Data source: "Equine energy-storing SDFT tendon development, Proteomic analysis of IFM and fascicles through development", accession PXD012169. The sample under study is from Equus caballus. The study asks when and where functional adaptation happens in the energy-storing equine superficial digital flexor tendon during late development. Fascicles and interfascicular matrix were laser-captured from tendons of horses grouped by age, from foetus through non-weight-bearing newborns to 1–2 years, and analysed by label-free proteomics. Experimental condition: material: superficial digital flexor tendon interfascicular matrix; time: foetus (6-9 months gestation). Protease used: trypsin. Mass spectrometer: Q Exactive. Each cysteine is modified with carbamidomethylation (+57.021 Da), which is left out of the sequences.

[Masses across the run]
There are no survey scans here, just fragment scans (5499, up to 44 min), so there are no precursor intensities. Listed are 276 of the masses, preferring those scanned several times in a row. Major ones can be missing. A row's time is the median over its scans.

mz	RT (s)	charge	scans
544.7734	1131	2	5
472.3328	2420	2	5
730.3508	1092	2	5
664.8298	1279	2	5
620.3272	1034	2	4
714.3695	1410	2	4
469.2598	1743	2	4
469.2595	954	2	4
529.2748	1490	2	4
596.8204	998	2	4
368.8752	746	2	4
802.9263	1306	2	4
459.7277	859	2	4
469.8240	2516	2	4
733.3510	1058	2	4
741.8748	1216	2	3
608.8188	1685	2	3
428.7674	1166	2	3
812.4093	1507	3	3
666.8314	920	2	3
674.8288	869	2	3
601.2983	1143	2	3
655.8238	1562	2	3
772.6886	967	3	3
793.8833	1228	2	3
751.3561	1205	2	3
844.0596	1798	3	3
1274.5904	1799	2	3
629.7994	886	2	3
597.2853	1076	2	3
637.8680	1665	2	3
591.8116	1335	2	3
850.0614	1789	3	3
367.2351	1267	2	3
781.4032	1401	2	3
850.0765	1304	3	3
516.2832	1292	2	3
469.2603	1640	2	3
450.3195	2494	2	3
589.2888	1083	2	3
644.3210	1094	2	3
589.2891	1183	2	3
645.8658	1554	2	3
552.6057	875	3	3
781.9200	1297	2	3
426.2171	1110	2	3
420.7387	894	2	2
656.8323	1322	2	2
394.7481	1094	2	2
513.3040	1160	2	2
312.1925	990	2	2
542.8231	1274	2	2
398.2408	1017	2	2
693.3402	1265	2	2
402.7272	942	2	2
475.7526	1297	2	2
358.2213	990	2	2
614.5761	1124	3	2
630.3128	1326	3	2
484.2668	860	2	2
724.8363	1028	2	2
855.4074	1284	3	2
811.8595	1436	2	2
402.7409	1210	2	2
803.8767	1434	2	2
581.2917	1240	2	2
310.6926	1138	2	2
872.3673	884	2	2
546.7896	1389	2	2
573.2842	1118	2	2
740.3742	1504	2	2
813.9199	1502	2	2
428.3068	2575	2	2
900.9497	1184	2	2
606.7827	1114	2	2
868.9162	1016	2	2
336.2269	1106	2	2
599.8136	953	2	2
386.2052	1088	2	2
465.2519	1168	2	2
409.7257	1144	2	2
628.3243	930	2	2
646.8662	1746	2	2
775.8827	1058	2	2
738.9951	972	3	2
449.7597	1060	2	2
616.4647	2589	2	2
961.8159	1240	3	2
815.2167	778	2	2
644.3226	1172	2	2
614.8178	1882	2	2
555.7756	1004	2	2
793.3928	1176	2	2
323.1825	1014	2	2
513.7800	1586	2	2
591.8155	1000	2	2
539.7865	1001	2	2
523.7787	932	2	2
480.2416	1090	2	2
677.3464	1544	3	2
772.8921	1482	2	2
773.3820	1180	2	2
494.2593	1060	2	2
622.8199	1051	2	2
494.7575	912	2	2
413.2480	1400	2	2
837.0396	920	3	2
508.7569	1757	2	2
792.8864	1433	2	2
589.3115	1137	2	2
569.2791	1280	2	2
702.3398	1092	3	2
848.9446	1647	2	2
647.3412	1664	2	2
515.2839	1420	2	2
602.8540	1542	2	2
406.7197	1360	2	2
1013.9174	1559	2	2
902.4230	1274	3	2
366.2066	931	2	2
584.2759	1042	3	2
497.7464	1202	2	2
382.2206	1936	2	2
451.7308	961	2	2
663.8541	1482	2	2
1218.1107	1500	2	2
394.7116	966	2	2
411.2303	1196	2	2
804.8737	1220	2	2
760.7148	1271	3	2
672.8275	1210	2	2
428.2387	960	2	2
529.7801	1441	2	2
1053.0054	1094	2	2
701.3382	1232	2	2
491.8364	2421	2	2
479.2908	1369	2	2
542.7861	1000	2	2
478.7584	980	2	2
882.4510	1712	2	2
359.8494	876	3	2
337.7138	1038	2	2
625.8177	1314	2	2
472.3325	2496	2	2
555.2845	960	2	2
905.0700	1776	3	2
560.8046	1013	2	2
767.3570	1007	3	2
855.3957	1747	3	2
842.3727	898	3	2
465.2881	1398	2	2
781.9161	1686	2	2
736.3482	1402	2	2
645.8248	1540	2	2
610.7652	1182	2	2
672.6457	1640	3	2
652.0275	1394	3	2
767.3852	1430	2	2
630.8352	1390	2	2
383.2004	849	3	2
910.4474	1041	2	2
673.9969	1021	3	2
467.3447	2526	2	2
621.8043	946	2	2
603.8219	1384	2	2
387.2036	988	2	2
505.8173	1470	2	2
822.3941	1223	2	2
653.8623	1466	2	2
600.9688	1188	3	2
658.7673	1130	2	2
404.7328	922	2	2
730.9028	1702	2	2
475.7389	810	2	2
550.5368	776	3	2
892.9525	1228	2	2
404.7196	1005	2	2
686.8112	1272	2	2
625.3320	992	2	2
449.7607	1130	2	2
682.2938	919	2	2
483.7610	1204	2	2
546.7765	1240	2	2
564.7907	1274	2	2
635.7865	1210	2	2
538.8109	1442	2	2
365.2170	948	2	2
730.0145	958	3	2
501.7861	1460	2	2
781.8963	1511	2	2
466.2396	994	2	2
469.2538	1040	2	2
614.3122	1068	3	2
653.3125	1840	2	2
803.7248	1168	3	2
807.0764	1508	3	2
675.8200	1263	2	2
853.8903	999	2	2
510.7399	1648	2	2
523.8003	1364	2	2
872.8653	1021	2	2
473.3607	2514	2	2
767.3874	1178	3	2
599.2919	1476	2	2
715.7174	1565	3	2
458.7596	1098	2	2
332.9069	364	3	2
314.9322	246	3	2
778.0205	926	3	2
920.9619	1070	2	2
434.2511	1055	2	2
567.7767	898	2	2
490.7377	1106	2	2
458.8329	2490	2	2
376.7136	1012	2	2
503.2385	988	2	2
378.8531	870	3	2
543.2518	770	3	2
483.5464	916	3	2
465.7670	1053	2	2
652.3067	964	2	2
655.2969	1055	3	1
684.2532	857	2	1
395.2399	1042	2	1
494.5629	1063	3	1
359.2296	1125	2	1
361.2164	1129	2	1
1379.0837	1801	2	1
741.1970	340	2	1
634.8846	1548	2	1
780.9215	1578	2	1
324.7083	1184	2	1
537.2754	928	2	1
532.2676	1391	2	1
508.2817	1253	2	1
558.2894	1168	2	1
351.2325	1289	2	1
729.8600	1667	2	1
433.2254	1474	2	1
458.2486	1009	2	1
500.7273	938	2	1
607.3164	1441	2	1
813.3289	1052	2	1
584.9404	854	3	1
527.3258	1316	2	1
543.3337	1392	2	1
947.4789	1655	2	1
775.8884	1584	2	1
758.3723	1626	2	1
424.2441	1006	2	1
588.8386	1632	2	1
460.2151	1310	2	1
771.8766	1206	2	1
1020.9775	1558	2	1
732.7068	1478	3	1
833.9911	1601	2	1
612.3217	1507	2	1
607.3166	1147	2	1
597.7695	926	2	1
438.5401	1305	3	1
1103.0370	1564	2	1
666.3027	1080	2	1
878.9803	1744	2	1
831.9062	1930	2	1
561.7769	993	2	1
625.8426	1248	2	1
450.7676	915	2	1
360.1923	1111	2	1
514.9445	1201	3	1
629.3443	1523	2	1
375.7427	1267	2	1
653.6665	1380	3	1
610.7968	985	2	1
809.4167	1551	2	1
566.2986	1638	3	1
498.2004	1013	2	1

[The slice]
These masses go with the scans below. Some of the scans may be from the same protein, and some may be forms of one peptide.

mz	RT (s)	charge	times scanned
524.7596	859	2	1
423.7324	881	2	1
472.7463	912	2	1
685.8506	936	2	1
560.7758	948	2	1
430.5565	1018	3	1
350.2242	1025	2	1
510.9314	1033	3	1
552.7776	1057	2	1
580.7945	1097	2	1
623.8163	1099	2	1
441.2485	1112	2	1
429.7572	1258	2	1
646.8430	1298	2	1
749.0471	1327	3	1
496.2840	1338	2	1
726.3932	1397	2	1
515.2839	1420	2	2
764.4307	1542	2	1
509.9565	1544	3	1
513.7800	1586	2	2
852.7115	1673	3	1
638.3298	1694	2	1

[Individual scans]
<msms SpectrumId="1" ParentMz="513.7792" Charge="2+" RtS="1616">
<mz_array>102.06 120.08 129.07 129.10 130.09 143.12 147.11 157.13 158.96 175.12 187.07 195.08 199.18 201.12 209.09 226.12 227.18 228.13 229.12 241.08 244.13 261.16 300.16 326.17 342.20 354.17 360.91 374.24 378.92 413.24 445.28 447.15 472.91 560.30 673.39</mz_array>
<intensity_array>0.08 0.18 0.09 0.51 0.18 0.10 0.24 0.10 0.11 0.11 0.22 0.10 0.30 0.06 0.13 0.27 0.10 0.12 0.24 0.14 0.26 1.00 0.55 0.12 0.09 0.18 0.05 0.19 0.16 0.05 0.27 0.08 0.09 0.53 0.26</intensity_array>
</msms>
Shortlist:
1. [Gln->pyro-Glu]-QEIIDAINK	0.99
Assigned peaks: E immonium 102.06; y1-H2O+ 129.10; y1-NH3+ 130.09; y1+ 147.11; int DA 187.07; int II-CO 199.18; int ID-CO 201.12; int II 227.18; int IN 228.13; int ID 229.12; b2+ 241.08; y2-NH3+ 244.13; y2+ 261.16; int IDA 300.16; a3+ 326.17; int IID 342.20; b3+ 354.17; y3+ 374.24; int IIDA 413.24; y4+ 445.28; y5+ 560.30; y6+ 673.39

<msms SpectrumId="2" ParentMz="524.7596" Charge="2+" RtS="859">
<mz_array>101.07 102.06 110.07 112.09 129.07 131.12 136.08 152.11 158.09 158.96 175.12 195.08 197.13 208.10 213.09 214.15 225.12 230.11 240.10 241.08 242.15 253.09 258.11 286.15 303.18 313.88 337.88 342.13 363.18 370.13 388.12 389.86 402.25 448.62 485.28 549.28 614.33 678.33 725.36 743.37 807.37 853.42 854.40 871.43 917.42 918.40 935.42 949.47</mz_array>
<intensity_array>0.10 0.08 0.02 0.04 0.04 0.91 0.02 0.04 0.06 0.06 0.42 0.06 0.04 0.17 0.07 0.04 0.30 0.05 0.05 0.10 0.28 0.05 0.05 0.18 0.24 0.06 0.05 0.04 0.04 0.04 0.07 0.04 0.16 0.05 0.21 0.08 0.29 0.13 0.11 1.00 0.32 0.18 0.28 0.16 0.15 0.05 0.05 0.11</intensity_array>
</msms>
Shortlist:
1. LQEEM[Oxidation]VQR	0.99
Assigned peaks: Q immonium 101.07; E immonium 102.06; R-NH3 immonium 112.09; y1-NH3+ 158.09; y1+ 175.12; a2+ 214.15; b2-NH3+ 225.12; b2+ 242.15; y2-NH3+ 286.15; y2+ 303.18; y3+ 402.25; y4-CH4SO+ 485.28; y4+ 549.28; y5-CH4SO+ 614.33; y5+ 678.33; y6-CH4SO+ 743.37; y6+ 807.37; y7-CH4SO+ 871.43; y7-H2O+ 917.42; y7-NH3+ 918.40; y7+ 935.42

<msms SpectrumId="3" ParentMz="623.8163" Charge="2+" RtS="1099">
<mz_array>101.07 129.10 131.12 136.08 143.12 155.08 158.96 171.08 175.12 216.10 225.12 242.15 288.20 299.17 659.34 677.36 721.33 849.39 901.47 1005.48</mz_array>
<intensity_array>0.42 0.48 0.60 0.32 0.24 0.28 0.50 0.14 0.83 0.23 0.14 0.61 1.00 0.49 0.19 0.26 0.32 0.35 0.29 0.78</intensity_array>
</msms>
Shortlist:
1. LQGVQSACDLR	0.99
Assigned peaks: Q immonium 101.07; y1+ 175.12; int QS 216.10; b2-NH3+ 225.12; b2+ 242.15; y2+ 288.20; b3+ 299.17; y6+ 721.33; y7+ 849.39; y9+ 1005.48

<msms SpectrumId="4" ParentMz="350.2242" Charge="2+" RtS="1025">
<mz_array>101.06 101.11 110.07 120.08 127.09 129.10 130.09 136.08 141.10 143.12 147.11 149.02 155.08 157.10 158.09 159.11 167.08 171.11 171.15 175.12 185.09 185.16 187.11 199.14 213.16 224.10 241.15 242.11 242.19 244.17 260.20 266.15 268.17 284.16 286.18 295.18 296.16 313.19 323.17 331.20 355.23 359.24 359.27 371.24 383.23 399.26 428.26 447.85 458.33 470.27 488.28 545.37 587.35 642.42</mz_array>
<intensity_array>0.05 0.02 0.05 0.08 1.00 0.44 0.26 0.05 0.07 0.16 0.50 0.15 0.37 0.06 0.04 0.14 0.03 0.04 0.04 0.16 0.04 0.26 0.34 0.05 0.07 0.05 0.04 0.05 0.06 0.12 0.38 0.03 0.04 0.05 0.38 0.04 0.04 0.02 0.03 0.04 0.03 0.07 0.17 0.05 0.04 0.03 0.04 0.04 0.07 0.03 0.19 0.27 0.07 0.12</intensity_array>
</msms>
Shortlist:
1. GPSVVLK	0.99
Assigned peaks: K immonium 101.11; a2+ 127.09; y1-H2O+ 129.10; y1-NH3+ 130.09; y1+ 147.11; b2+ 155.08; int PS-CO 157.10; int SV-CO 159.11; int PS-H2O 167.08; int VV-CO 171.15; int PS 185.09; int VL-CO 185.16; int SV 187.11; int VV 199.14; int VL 213.16; b3-H2O+ 224.10; b3+ 242.11; y2-H2O+ 242.19; y2+ 260.20; int PSV-H2O 266.15; int SVV-H2O 268.17; int PSV 284.16; int SVV 286.18; b4-H2O+ 323.17; y3+ 359.27; int PSVV 383.23; int SVVL 399.26; y4+ 458.33; y5+ 545.37; y6+ 642.42

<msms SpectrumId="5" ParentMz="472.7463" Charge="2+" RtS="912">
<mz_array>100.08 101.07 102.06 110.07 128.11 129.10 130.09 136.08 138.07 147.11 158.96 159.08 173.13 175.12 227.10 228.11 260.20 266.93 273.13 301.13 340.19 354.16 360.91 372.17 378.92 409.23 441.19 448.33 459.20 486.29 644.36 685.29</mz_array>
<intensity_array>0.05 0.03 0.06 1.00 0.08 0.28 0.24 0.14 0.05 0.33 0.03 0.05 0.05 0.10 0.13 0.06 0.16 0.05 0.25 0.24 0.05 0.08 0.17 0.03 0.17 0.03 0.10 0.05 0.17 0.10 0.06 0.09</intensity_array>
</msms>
Shortlist:
1. HYASPEIK	0.99
Assigned peaks: E immonium 102.06; H immonium 110.07; y1-H2O+ 129.10; y1-NH3+ 130.09; Y immonium 136.08; y1+ 147.11; int AS 159.08; int PE 227.10; y2+ 260.20; a2+ 273.13; b2+ 301.13; int PEI 340.19; b3-H2O+ 354.16; b3+ 372.17; b4-H2O+ 441.19; b4+ 459.20; y4+ 486.29; y6+ 644.36; b6+ 685.29

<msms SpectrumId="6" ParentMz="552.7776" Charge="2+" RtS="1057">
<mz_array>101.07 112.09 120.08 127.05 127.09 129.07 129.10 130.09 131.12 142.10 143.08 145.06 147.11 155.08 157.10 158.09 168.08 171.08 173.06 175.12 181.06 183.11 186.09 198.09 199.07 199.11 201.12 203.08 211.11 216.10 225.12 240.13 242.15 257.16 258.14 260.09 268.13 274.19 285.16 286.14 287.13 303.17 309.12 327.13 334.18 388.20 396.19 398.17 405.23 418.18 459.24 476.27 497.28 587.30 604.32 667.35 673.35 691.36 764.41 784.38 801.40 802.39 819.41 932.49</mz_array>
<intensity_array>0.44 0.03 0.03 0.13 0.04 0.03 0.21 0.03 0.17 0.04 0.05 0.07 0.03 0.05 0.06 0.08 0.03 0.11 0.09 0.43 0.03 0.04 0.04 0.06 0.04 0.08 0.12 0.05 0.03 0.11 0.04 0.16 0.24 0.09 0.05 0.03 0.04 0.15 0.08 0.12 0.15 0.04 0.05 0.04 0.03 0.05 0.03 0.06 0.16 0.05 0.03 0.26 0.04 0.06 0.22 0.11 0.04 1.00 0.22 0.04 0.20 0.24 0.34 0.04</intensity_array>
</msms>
Shortlist:
1. GDLQSQAMVR	0.99
Assigned peaks: Q immonium 101.07; R-NH3 immonium 112.09; a2+ 145.06; y1-NH3+ 158.09; b2+ 173.06; y1+ 175.12; int QS-H2O 198.09; int AM 203.08; int QS 216.10; int LQ 242.15; y2-NH3+ 257.16; a3+ 258.14; b3-H2O+ 268.13; y2+ 274.19; b3+ 286.14; int SQA 287.13; y3-NH3+ 388.20; b4-H2O+ 396.19; y3+ 405.23; int SQAM 418.18; y4-NH3+ 459.24; y4+ 476.27; y5-NH3+ 587.30; y5+ 604.32; y6-H2O+ 673.35; y6+ 691.36; y7-H2O+ 801.40; y7-NH3+ 802.39; y7+ 819.41

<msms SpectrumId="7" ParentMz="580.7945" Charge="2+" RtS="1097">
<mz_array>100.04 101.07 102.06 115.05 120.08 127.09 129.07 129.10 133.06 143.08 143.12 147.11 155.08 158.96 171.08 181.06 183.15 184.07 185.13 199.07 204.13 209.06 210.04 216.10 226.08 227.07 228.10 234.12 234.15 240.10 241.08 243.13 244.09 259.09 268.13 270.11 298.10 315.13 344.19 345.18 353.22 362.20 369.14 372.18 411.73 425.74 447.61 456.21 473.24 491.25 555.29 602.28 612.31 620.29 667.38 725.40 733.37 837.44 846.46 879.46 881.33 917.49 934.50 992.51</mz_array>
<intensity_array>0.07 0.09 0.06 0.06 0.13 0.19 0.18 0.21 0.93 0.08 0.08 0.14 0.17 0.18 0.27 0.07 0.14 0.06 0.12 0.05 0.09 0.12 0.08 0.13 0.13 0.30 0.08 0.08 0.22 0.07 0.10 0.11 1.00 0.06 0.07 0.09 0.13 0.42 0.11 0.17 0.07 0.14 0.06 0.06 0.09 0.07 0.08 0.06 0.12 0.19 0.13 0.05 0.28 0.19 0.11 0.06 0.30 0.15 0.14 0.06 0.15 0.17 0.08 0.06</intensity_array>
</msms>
Shortlist:
1. DQALLEEQSK	0.99
Assigned peaks: Q immonium 101.07; E immonium 102.06; y1-H2O+ 129.10; y1+ 147.11; int AL 185.13; a2+ 216.10; b2-H2O+ 226.08; b2-NH3+ 227.07; y2+ 234.15; int EE-H2O 241.08; int LE 243.13; b2+ 244.09; int EE 259.09; b3-NH3+ 298.10; b3+ 315.13; y3-H2O+ 344.19; y3-NH3+ 345.18; y3+ 362.20; int LEE 372.18; y4-H2O+ 473.24; y4+ 491.25; y5-H2O+ 602.28; y5+ 620.29; y6+ 733.37; y7+ 846.46; y8+ 917.49

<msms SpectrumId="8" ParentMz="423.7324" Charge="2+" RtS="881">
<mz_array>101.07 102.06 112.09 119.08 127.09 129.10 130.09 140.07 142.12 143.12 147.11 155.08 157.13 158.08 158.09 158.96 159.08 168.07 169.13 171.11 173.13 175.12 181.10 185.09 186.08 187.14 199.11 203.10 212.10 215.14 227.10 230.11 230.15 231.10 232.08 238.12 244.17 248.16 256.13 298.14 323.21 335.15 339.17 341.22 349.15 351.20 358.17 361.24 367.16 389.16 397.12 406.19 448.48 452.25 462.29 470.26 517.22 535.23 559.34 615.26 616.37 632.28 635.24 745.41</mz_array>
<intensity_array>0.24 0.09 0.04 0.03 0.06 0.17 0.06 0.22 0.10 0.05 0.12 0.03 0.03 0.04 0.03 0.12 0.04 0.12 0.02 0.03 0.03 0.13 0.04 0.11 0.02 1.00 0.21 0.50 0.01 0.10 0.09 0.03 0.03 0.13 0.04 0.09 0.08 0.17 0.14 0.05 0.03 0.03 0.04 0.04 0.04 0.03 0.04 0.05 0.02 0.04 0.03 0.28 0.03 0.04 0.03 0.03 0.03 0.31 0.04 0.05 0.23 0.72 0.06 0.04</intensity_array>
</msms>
Shortlist:
1. TEGPTITK	0.99
Assigned peaks: E immonium 102.06; y1-H2O+ 129.10; y1-NH3+ 130.09; y1+ 147.11; a2+ 203.10; y2-H2O+ 230.15; b2+ 231.10; int GPT-H2O 238.12; y2+ 248.16; int GPT 256.13; y3+ 361.24; b4-H2O+ 367.16; y4+ 462.29; y5+ 559.34; y6+ 616.37; y7+ 745.41

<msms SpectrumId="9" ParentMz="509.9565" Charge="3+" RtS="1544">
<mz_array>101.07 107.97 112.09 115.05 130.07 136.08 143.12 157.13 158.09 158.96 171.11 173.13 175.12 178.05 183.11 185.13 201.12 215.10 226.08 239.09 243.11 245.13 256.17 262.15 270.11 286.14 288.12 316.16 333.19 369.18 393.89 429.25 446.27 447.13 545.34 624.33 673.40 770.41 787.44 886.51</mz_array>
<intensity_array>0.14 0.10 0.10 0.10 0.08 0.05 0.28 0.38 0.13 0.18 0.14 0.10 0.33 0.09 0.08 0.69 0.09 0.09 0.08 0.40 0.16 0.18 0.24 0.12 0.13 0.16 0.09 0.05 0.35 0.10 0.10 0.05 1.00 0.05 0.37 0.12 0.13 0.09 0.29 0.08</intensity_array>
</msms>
Shortlist:
1. LAAVDATVNQVLASR	0.99
Assigned peaks: Q immonium 101.07; R-NH3 immonium 112.09; int AV-CO 143.12; a2+ 157.13; y1-NH3+ 158.09; int AV 171.11; int TV-CO 173.13; y1+ 175.12; int TV-H2O 183.11; b2+ 185.13; int TV 201.12; int VD 215.10; int NQ 243.11; y2-NH3+ 245.13; b3+ 256.17; y2+ 262.15; int DAT-H2O 270.11; int AVD 286.14; int DAT 288.12; y3-NH3+ 316.16; y3+ 333.19; y4-NH3+ 429.25; y4+ 446.27; y5+ 545.34; b7-H2O+ 624.33; y6+ 673.40; y7-NH3+ 770.41; y7+ 787.44; y8+ 886.51

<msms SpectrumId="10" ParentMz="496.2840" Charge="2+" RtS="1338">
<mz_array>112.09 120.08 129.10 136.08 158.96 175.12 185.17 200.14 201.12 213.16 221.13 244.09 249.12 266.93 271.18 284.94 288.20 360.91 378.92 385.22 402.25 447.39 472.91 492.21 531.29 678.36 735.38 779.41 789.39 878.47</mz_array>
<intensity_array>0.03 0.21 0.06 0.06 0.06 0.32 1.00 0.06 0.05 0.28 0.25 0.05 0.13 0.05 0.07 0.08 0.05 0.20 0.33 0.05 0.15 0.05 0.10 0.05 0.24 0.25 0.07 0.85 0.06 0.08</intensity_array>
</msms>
Shortlist:
1. LVTFENIR	0.99
Assigned peaks: R-NH3 immonium 112.09; F immonium 120.08; y1+ 175.12; a2+ 185.17; int VT 201.12; b2+ 213.16; int TF-CO 221.13; int EN 244.09; int TF 249.12; y2-NH3+ 271.18; y2+ 288.20; y3-NH3+ 385.22; y3+ 402.25; int TFEN 492.21; y4+ 531.29; y5+ 678.36; y6+ 779.41; y7+ 878.47

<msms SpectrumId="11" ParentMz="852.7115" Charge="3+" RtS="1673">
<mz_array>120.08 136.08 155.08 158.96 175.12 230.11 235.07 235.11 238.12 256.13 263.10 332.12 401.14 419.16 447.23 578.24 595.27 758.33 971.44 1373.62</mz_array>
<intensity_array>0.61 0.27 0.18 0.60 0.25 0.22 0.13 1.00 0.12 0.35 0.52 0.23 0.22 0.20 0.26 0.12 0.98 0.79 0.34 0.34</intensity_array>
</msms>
Shortlist:
1. DFSSVQGVSM[Oxidation]EPGTFNVYPCYR	0.90
Assigned peaks: F immonium 120.08; Y immonium 136.08; int PG 155.08; y1+ 175.12; int SM[Oxidation] 235.07; a2+ 235.11; int PGT-H2O 238.12; int PGT 256.13; b2+ 263.10; b3-H2O+ 332.12; b4-H2O+ 419.16; y4-NH3+ 578.24; y4+ 595.27; y5+ 758.33; y7+ 971.44; y11+ 1373.62

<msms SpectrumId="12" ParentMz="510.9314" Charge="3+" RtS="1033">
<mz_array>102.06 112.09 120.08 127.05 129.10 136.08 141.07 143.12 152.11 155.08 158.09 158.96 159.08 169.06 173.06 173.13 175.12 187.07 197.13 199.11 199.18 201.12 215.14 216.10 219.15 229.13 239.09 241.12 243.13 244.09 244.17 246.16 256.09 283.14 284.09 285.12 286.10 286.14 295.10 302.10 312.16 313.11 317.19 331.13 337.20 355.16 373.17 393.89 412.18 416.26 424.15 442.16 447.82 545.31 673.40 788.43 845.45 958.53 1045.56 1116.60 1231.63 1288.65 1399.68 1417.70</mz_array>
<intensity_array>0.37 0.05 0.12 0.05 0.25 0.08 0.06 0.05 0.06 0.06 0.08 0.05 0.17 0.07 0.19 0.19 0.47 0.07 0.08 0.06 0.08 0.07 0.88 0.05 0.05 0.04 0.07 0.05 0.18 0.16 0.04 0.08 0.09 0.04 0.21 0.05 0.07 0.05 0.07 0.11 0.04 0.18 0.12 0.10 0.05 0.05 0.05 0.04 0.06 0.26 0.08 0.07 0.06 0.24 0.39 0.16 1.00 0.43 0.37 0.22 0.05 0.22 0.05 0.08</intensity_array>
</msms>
Shortlist:
1. LEGDASLGDKEVAAR	0.99
Assigned peaks: E immonium 102.06; R-NH3 immonium 112.09; int AS-H2O 141.07; y1-NH3+ 158.09; int AS 159.08; int EG-H2O 169.06; int GD 173.06; int SL-CO 173.13; y1+ 175.12; int EG 187.07; int SL 201.12; a2+ 215.14; y2-NH3+ 229.13; b2+ 243.13; int GDA 244.09; y2+ 246.16; int EGD-H2O 284.09; int LGD 286.14; int EGD 302.10; y3+ 317.19; int GDAS 331.13; y6++ 337.20; int DKE-H2O 355.16; int DKE 373.17; y4+ 416.26; y5+ 545.31; y6+ 673.40; y7+ 788.43; y8+ 845.45; y9+ 958.53; y10+ 1045.56; y11+ 1116.60; y12+ 1231.63; y13+ 1288.65; y14-H2O+ 1399.68; y14+ 1417.70

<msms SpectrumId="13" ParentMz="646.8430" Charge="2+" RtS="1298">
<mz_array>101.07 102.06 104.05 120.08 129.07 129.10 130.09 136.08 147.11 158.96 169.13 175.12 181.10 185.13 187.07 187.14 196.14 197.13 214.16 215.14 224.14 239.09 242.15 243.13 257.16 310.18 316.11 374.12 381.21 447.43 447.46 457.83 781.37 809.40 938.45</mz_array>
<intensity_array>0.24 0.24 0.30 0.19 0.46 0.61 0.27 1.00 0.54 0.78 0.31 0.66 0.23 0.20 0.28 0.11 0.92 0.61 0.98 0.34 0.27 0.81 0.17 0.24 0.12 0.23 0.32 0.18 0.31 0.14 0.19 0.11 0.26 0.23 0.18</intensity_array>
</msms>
Shortlist:
1. QILEGEEIAYK	0.99
Assigned peaks: a1+ 101.07; E immonium 102.06; y1-H2O+ 129.10; y1-NH3+ 130.09; Y immonium 136.08; y1+ 147.11; a2+ 214.16; b2-H2O+ 224.14; b2+ 242.15; y2+ 310.18; int EGE 316.11; y3+ 381.21; b7-H2O+ 781.37; y7+ 809.40; y8+ 938.45

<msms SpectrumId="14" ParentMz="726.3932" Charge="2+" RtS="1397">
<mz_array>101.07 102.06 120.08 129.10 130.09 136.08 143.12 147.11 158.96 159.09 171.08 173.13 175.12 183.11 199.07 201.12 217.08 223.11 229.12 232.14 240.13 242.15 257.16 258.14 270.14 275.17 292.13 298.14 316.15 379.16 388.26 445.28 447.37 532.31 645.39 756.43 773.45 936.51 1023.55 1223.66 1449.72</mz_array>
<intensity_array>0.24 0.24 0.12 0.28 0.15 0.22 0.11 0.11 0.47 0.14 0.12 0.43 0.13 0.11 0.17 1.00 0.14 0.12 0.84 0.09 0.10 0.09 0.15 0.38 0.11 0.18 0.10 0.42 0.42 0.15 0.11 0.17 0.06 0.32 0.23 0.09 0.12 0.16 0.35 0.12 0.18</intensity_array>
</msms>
Shortlist:
1. VESLSYQLSGLQK	0.99
Assigned peaks: Q immonium 101.07; E immonium 102.06; y1-H2O+ 129.10; y1-NH3+ 130.09; Y immonium 136.08; y1+ 147.11; int ES-H2O 199.07; a2+ 201.12; int ES 217.08; b2+ 229.12; int QL 242.15; y2-H2O+ 257.16; y2-NH3+ 258.14; y2+ 275.17; int YQ 292.13; b3-H2O+ 298.14; b3+ 316.15; int SYQ 379.16; y3+ 388.26; y4+ 445.28; y5+ 532.31; y6+ 645.39; y7-NH3+ 756.43; y7+ 773.45; y8+ 936.51; y9+ 1023.55; y11+ 1223.66

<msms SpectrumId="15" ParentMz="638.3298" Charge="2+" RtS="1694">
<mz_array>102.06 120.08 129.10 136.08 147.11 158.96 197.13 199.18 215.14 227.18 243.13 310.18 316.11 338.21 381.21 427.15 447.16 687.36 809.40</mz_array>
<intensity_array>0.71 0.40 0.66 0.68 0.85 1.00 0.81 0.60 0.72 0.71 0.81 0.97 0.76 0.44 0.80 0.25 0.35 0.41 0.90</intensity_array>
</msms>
Compared with scan 13, this peptide measures about 17.03 Da lighter. The peaks in common include that scan's y1+, y2+, y3+ and y7+.
Shortlist:
1. [Gln->pyro-Glu]-QILEGEEIAYK	0.99
Assigned peaks: E immonium 102.06; y1-H2O+ 129.10; Y immonium 136.08; y1+ 147.11; a2+ 197.13; int IL-CO 199.18; int LE-CO 215.14; int IL 227.18; int LE 243.13; y2+ 310.18; int EGE 316.11; b3+ 338.21; y3+ 381.21; y7+ 809.40

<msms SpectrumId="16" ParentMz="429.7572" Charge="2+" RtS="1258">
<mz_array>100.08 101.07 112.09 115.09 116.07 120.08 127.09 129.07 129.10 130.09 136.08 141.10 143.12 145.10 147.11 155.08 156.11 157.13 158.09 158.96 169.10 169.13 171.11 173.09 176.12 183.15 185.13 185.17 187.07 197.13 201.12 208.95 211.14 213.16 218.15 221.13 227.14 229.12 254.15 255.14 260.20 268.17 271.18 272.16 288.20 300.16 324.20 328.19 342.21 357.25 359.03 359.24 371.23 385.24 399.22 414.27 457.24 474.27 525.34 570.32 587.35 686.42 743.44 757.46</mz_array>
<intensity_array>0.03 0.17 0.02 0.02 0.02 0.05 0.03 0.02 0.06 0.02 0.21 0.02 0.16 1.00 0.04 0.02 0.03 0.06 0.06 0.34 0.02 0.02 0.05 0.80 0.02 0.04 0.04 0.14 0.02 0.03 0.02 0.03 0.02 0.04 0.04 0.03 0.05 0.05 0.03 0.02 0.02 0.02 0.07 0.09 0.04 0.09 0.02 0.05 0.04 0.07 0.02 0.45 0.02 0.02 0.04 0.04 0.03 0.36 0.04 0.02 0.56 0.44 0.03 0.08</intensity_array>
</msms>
Shortlist:
1. TAVLDAIR	0.99
Assigned peaks: R-NH3 immonium 112.09; int AV-CO 143.12; a2+ 145.10; b2-H2O+ 155.08; int AI-CO 157.13; y1-NH3+ 158.09; int AV 171.11; b2+ 173.09; int AI 185.13; int VL-CO 185.17; int DA 187.07; int LD-CO 201.12; int VL 213.16; int LD 229.12; b3-H2O+ 254.15; y2-NH3+ 271.18; b3+ 272.16; y2+ 288.20; int LDA 300.16; int VLD 328.19; y3-NH3+ 342.21; a4+ 357.25; y3+ 359.24; b4+ 385.24; int AVLD 399.22; y4-NH3+ 457.24; y4+ 474.27; y5-NH3+ 570.32; y5+ 587.35; y6+ 686.42; y7+ 757.46

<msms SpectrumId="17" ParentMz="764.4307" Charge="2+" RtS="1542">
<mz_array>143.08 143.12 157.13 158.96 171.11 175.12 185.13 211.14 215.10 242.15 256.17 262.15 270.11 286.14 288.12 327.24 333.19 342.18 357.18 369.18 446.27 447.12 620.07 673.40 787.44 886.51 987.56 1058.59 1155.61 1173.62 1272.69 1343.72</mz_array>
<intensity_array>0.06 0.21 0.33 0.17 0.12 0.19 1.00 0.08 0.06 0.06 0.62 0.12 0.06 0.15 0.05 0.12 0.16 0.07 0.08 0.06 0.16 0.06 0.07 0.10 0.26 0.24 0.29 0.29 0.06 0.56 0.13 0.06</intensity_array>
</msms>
The same neutral mass as scan 9, in a different charge state and at about the same time. The peaks in common include scan 9's b3+, y1+, y2+, y3+, y4+, y6+, y7+ and y8+.
Shortlist:
1. LAAVDATVNQVLASR	0.99
Assigned peaks: int AA 143.08; int AV-CO 143.12; a2+ 157.13; int AV 171.11; y1+ 175.12; b2+ 185.13; int VD 215.10; int AAV 242.15; b3+ 256.17; y2+ 262.15; int DAT-H2O 270.11; int AVD 286.14; int DAT 288.12; y3+ 333.19; int VNQ 342.18; int AAVD 357.18; y4+ 446.27; y6+ 673.40; y7+ 787.44; y8+ 886.51; y9+ 987.56; y10+ 1058.59; y11-H2O+ 1155.61; y11+ 1173.62; y12+ 1272.69; y13+ 1343.72

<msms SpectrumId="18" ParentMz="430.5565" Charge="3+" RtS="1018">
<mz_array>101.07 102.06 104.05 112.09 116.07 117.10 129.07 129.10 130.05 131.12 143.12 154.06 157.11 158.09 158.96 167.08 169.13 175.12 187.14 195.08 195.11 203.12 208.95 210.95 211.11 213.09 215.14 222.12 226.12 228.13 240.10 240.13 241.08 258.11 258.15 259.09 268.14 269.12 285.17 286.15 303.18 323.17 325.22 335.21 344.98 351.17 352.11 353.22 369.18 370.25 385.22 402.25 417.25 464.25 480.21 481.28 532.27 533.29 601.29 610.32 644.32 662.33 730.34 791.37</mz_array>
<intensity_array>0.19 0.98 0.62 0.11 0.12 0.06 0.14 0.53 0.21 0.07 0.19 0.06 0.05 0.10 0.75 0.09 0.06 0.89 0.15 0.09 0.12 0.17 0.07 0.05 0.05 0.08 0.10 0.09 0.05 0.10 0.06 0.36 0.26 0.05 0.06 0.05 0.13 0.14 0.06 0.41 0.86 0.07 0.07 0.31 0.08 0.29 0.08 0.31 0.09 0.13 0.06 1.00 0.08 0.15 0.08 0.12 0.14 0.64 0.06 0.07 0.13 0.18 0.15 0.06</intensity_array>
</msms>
Against scan 2, this peptide measures about 241.14 Da heavier. Shared peaks include that scan's y1+, y2+ and y3+.
Shortlist:
1. EKLQEEMVQR	0.99
Assigned peaks: Q immonium 101.07; a1+ 102.06; M immonium 104.05; R-NH3 immonium 112.09; y1-H2O+ 157.11; y1-NH3+ 158.09; y1+ 175.12; int VQ 228.13; int QE-H2O 240.10; b2-H2O+ 240.13; int EE-H2O 241.08; int QE 258.11; b2+ 258.15; int EE 259.09; y2-H2O+ 285.17; y2-NH3+ 286.15; y2+ 303.18; b3-H2O+ 353.22; int KLQ 370.25; y3-NH3+ 385.22; y3+ 402.25; b4-H2O+ 481.28; y4+ 533.29; b5-H2O+ 610.32; y5-H2O+ 644.32; y5+ 662.33; y6+ 791.37

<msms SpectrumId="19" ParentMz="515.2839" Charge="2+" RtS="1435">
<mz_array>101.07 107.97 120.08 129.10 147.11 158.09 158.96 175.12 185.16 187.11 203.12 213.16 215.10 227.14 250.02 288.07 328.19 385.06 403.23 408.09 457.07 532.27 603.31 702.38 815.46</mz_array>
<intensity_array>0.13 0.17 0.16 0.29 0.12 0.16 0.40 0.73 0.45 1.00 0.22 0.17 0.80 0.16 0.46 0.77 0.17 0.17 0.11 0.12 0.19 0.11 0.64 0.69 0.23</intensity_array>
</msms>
Shortlist:
1. DVIVAELDR	0.99
Assigned peaks: y1-NH3+ 158.09; y1+ 175.12; int VI-CO 185.16; a2+ 187.11; int VI 213.16; b2+ 215.10; b3+ 328.19; y3+ 403.23; y4+ 532.27; y5+ 603.31; y6+ 702.38; y7+ 815.46

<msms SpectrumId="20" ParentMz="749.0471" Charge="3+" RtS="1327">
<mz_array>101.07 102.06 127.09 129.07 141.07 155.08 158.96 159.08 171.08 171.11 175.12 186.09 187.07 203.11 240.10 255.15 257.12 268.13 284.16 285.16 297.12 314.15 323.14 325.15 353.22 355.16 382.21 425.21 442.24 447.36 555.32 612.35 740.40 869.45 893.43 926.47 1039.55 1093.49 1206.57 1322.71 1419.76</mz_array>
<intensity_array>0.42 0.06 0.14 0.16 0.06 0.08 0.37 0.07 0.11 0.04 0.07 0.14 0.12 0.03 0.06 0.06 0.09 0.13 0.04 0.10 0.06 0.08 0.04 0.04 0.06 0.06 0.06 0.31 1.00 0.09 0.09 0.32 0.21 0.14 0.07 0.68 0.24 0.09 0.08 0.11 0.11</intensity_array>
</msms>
Shortlist:
1. GAQGPP[Oxidation]GSTGPP[Oxidation]GLIGEQGIP[Oxidation]GPR	0.70
2. anything else	0.30
Assigned peaks: a2+ 101.07; E immonium 102.06; int GP-CO 127.09; b2+ 129.07; int TG-H2O 141.07; int GP 155.08; int TG 159.08; int P[Oxidation]G 171.08; int GL 171.11; y1+ 175.12; int QG 186.09; int GE 187.07; b3-NH3+ 240.10; y2-NH3+ 255.15; b3+ 257.12; int GPP[Oxidation] 268.13; int P[Oxidation]GL 284.16; b4-NH3+ 297.12; b4+ 314.15; int GPP[Oxidation]G 325.15; int PP[Oxidation]GS 355.16; y4-NH3+ 425.21; y4+ 442.24; y5+ 555.32; y6+ 612.35; y7+ 740.40; y8+ 869.45; y9+ 926.47; y10+ 1039.55; b13+ 1093.49; b14+ 1206.57; y13+ 1322.71; y14+ 1419.76

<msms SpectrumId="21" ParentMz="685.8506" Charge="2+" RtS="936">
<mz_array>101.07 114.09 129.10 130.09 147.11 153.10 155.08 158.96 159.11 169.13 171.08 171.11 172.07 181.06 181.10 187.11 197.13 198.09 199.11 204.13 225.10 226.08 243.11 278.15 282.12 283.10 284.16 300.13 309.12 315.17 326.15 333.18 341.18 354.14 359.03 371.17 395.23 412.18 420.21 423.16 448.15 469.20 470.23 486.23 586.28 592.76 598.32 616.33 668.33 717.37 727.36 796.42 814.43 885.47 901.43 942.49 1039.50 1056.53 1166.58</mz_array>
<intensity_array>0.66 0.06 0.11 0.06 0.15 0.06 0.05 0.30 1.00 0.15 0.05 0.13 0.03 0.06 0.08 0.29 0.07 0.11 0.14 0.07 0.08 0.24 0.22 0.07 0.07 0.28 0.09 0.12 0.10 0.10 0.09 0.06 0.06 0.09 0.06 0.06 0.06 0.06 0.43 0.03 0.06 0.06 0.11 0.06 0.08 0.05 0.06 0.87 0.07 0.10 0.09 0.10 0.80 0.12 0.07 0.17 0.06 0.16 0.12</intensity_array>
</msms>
Shortlist:
1. SVQNGAPTPVSGEK	0.99
Assigned peaks: Q immonium 101.07; y1-H2O+ 129.10; y1-NH3+ 130.09; y1+ 147.11; a2+ 159.11; int PV-CO 169.13; int PT-CO 171.11; int NG 172.07; int PT-H2O 181.10; b2+ 187.11; int PV 197.13; int PT 199.11; int QN 243.11; int PVS 284.16; int QNG 300.13; b3+ 315.17; y3+ 333.18; int PVSG 341.18; int QNGA 371.17; int PTPV 395.23; b4-NH3+ 412.18; y4+ 420.21; b5-NH3+ 469.20; int PVSGE 470.23; b5+ 486.23; y6-H2O+ 598.32; y6+ 616.33; y7+ 717.37; y8-H2O+ 796.42; y8+ 814.43; y9+ 885.47; y10+ 942.49; y11-NH3+ 1039.50; y11+ 1056.53; y12-H2O+ 1166.58

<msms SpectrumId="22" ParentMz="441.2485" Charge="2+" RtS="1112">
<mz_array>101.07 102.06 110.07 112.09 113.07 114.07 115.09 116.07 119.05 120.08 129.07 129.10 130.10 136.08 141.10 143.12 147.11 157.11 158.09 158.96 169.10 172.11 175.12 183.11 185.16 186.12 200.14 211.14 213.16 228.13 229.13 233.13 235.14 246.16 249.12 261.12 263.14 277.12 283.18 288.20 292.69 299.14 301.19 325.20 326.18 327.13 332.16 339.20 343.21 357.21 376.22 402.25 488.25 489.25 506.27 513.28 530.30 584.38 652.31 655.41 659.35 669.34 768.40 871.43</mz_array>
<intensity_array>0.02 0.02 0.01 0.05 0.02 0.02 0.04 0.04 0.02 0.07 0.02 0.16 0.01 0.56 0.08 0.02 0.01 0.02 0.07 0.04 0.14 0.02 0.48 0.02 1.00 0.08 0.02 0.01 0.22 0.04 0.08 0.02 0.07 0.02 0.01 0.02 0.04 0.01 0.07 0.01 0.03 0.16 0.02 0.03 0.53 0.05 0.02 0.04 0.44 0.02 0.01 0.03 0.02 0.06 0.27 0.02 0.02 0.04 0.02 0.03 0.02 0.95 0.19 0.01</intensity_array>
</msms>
Shortlist:
1. IVYYPAR	0.99
Assigned peaks: R-NH3 immonium 112.09; Y immonium 136.08; int PA-CO 141.10; y1-H2O+ 157.11; y1-NH3+ 158.09; int PA 169.10; y1+ 175.12; a2+ 185.16; b2+ 213.16; y2-NH3+ 229.13; int YP-CO 233.13; int VY-CO 235.14; y2+ 246.16; int YP 261.12; int VY 263.14; int YY-CO 299.14; y3-H2O+ 325.20; y3-NH3+ 326.18; int YY 327.13; int YPA 332.16; y3+ 343.21; b3+ 376.22; y4-NH3+ 489.25; y4+ 506.27; y5-NH3+ 652.31; y5+ 669.34; y6+ 768.40

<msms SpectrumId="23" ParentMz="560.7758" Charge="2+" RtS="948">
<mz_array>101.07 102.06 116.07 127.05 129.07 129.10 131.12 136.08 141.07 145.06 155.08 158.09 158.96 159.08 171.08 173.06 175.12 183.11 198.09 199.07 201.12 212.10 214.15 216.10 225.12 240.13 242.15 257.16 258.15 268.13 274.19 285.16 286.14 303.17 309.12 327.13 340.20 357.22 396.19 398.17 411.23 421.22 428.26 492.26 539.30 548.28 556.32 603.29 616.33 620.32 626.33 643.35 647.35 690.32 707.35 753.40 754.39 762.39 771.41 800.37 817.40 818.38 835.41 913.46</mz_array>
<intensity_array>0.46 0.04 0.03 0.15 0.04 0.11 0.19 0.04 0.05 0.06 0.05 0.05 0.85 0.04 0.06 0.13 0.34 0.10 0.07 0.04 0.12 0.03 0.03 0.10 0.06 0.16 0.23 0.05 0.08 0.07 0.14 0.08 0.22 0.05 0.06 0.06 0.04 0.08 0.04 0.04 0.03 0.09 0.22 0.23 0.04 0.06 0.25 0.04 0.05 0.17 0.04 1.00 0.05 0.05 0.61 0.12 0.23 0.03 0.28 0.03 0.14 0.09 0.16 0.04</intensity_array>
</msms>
Against scan 6, the neutral mass is about 16.00 Da heavier. The peaks in common include that scan's b2+, b3+, y1+ and y2+. Shifted by that mass: that scan's y3+ to 421.22, y4+ to 492.26, y5+ to 620.32, y6+ to 707.35, y7+ to 835.41.
Shortlist:
1. GDLQSQAM[Oxidation]VR	0.99
Assigned peaks: Q immonium 101.07; a2+ 145.06; y1-NH3+ 158.09; b2+ 173.06; y1+ 175.12; y2-NH3+ 257.16; a3+ 258.15; b3-H2O+ 268.13; y2+ 274.19; b3+ 286.14; y3-CH4SO+ 357.22; b4-H2O+ 396.19; y3+ 421.22; y4-CH4SO+ 428.26; y4+ 492.26; y5-CH4SO+ 556.32; y5-NH3+ 603.29; y5+ 620.32; y6-CH4SO+ 643.35; y6-NH3+ 690.32; y6+ 707.35; y7-CH4SO+ 771.41; y7-H2O+ 817.40; y7-NH3+ 818.38; y7+ 835.41

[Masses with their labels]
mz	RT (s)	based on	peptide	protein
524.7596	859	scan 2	LQEEM[Oxidation]VQR	VIM
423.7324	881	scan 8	TEGPTITK	POSTN
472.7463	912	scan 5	HYASPEIK	SPTAN1
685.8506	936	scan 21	SVQNGAPTPVSGEK	COL6A3
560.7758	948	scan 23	GDLQSQAM[Oxidation]VR	COL14A1
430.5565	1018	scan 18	EKLQEEMVQR	VIM
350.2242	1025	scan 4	GPSVVLK	COL6A3
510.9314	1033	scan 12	LEGDASLGDKEVAAR	AHNAK nucleoprotein 2 (A0A5F5PN84)
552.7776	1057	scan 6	GDLQSQAMVR	COL14A1
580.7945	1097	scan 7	DQALLEEQSK	ACTN4
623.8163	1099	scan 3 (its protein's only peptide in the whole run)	LQGVQSACDLR	EMILIN3 (rests on one peptide)
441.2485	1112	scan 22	IVYYPAR	COL14A1
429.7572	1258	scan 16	TAVLDAIR	COL6A3
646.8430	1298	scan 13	QILEGEEIAYK	LMNB2
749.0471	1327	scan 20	GAQGPP[Oxidation]GSTGPP[Oxidation]GLIGEQGIP[Oxidation]GPR (uncertain)	COL6A3, if the peptide is right
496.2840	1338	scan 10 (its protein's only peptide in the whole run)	LVTFENIR	SEC31A (rests on one peptide)
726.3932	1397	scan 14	VESLSYQLSGLQK	LMNB2
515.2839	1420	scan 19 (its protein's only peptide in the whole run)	DVIVAELDR	COPE (rests on one peptide)
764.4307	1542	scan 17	LAAVDATVNQVLASR	PDIA6
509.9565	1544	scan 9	LAAVDATVNQVLASR	PDIA6
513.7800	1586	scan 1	[Gln->pyro-Glu]-QEIIDAINK	COL6A3
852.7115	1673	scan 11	DFSSVQGVSM[Oxidation]EPGTFNVYPCYR	COL14A1
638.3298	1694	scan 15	[Gln->pyro-Glu]-QILEGEEIAYK	LMNB2

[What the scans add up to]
- Scans 1, 4, 16 and 21: 4 peptides of Collagen alpha-3(VI) chain (COL6A3, A0A5F5PTP6). These scans cover residues 1121-1134, 1256-1262, 1603-1610 and 1806-1814 of its 3273 residues. Scan 20 may belong here too.
- Scans 2 and 18: 2 peptides of Vimentin (VIM, F7B5C4). These scans cover residues 187-196 of its 471 residues.
- Scans 6, 11, 22 and 23: 3 peptides of Collagen alpha-1(XIV) chain (COL14A1, A0A9L0RD15). These scans cover residues 385-391, 1242-1263 and 1608-1617 of its 1796 residues.
- Scans 13, 14 and 15: 2 peptides of Lamin-B2 (LMNB2, F7ALF9). These scans cover residues 313-325 and 506-516 of its 690 residues.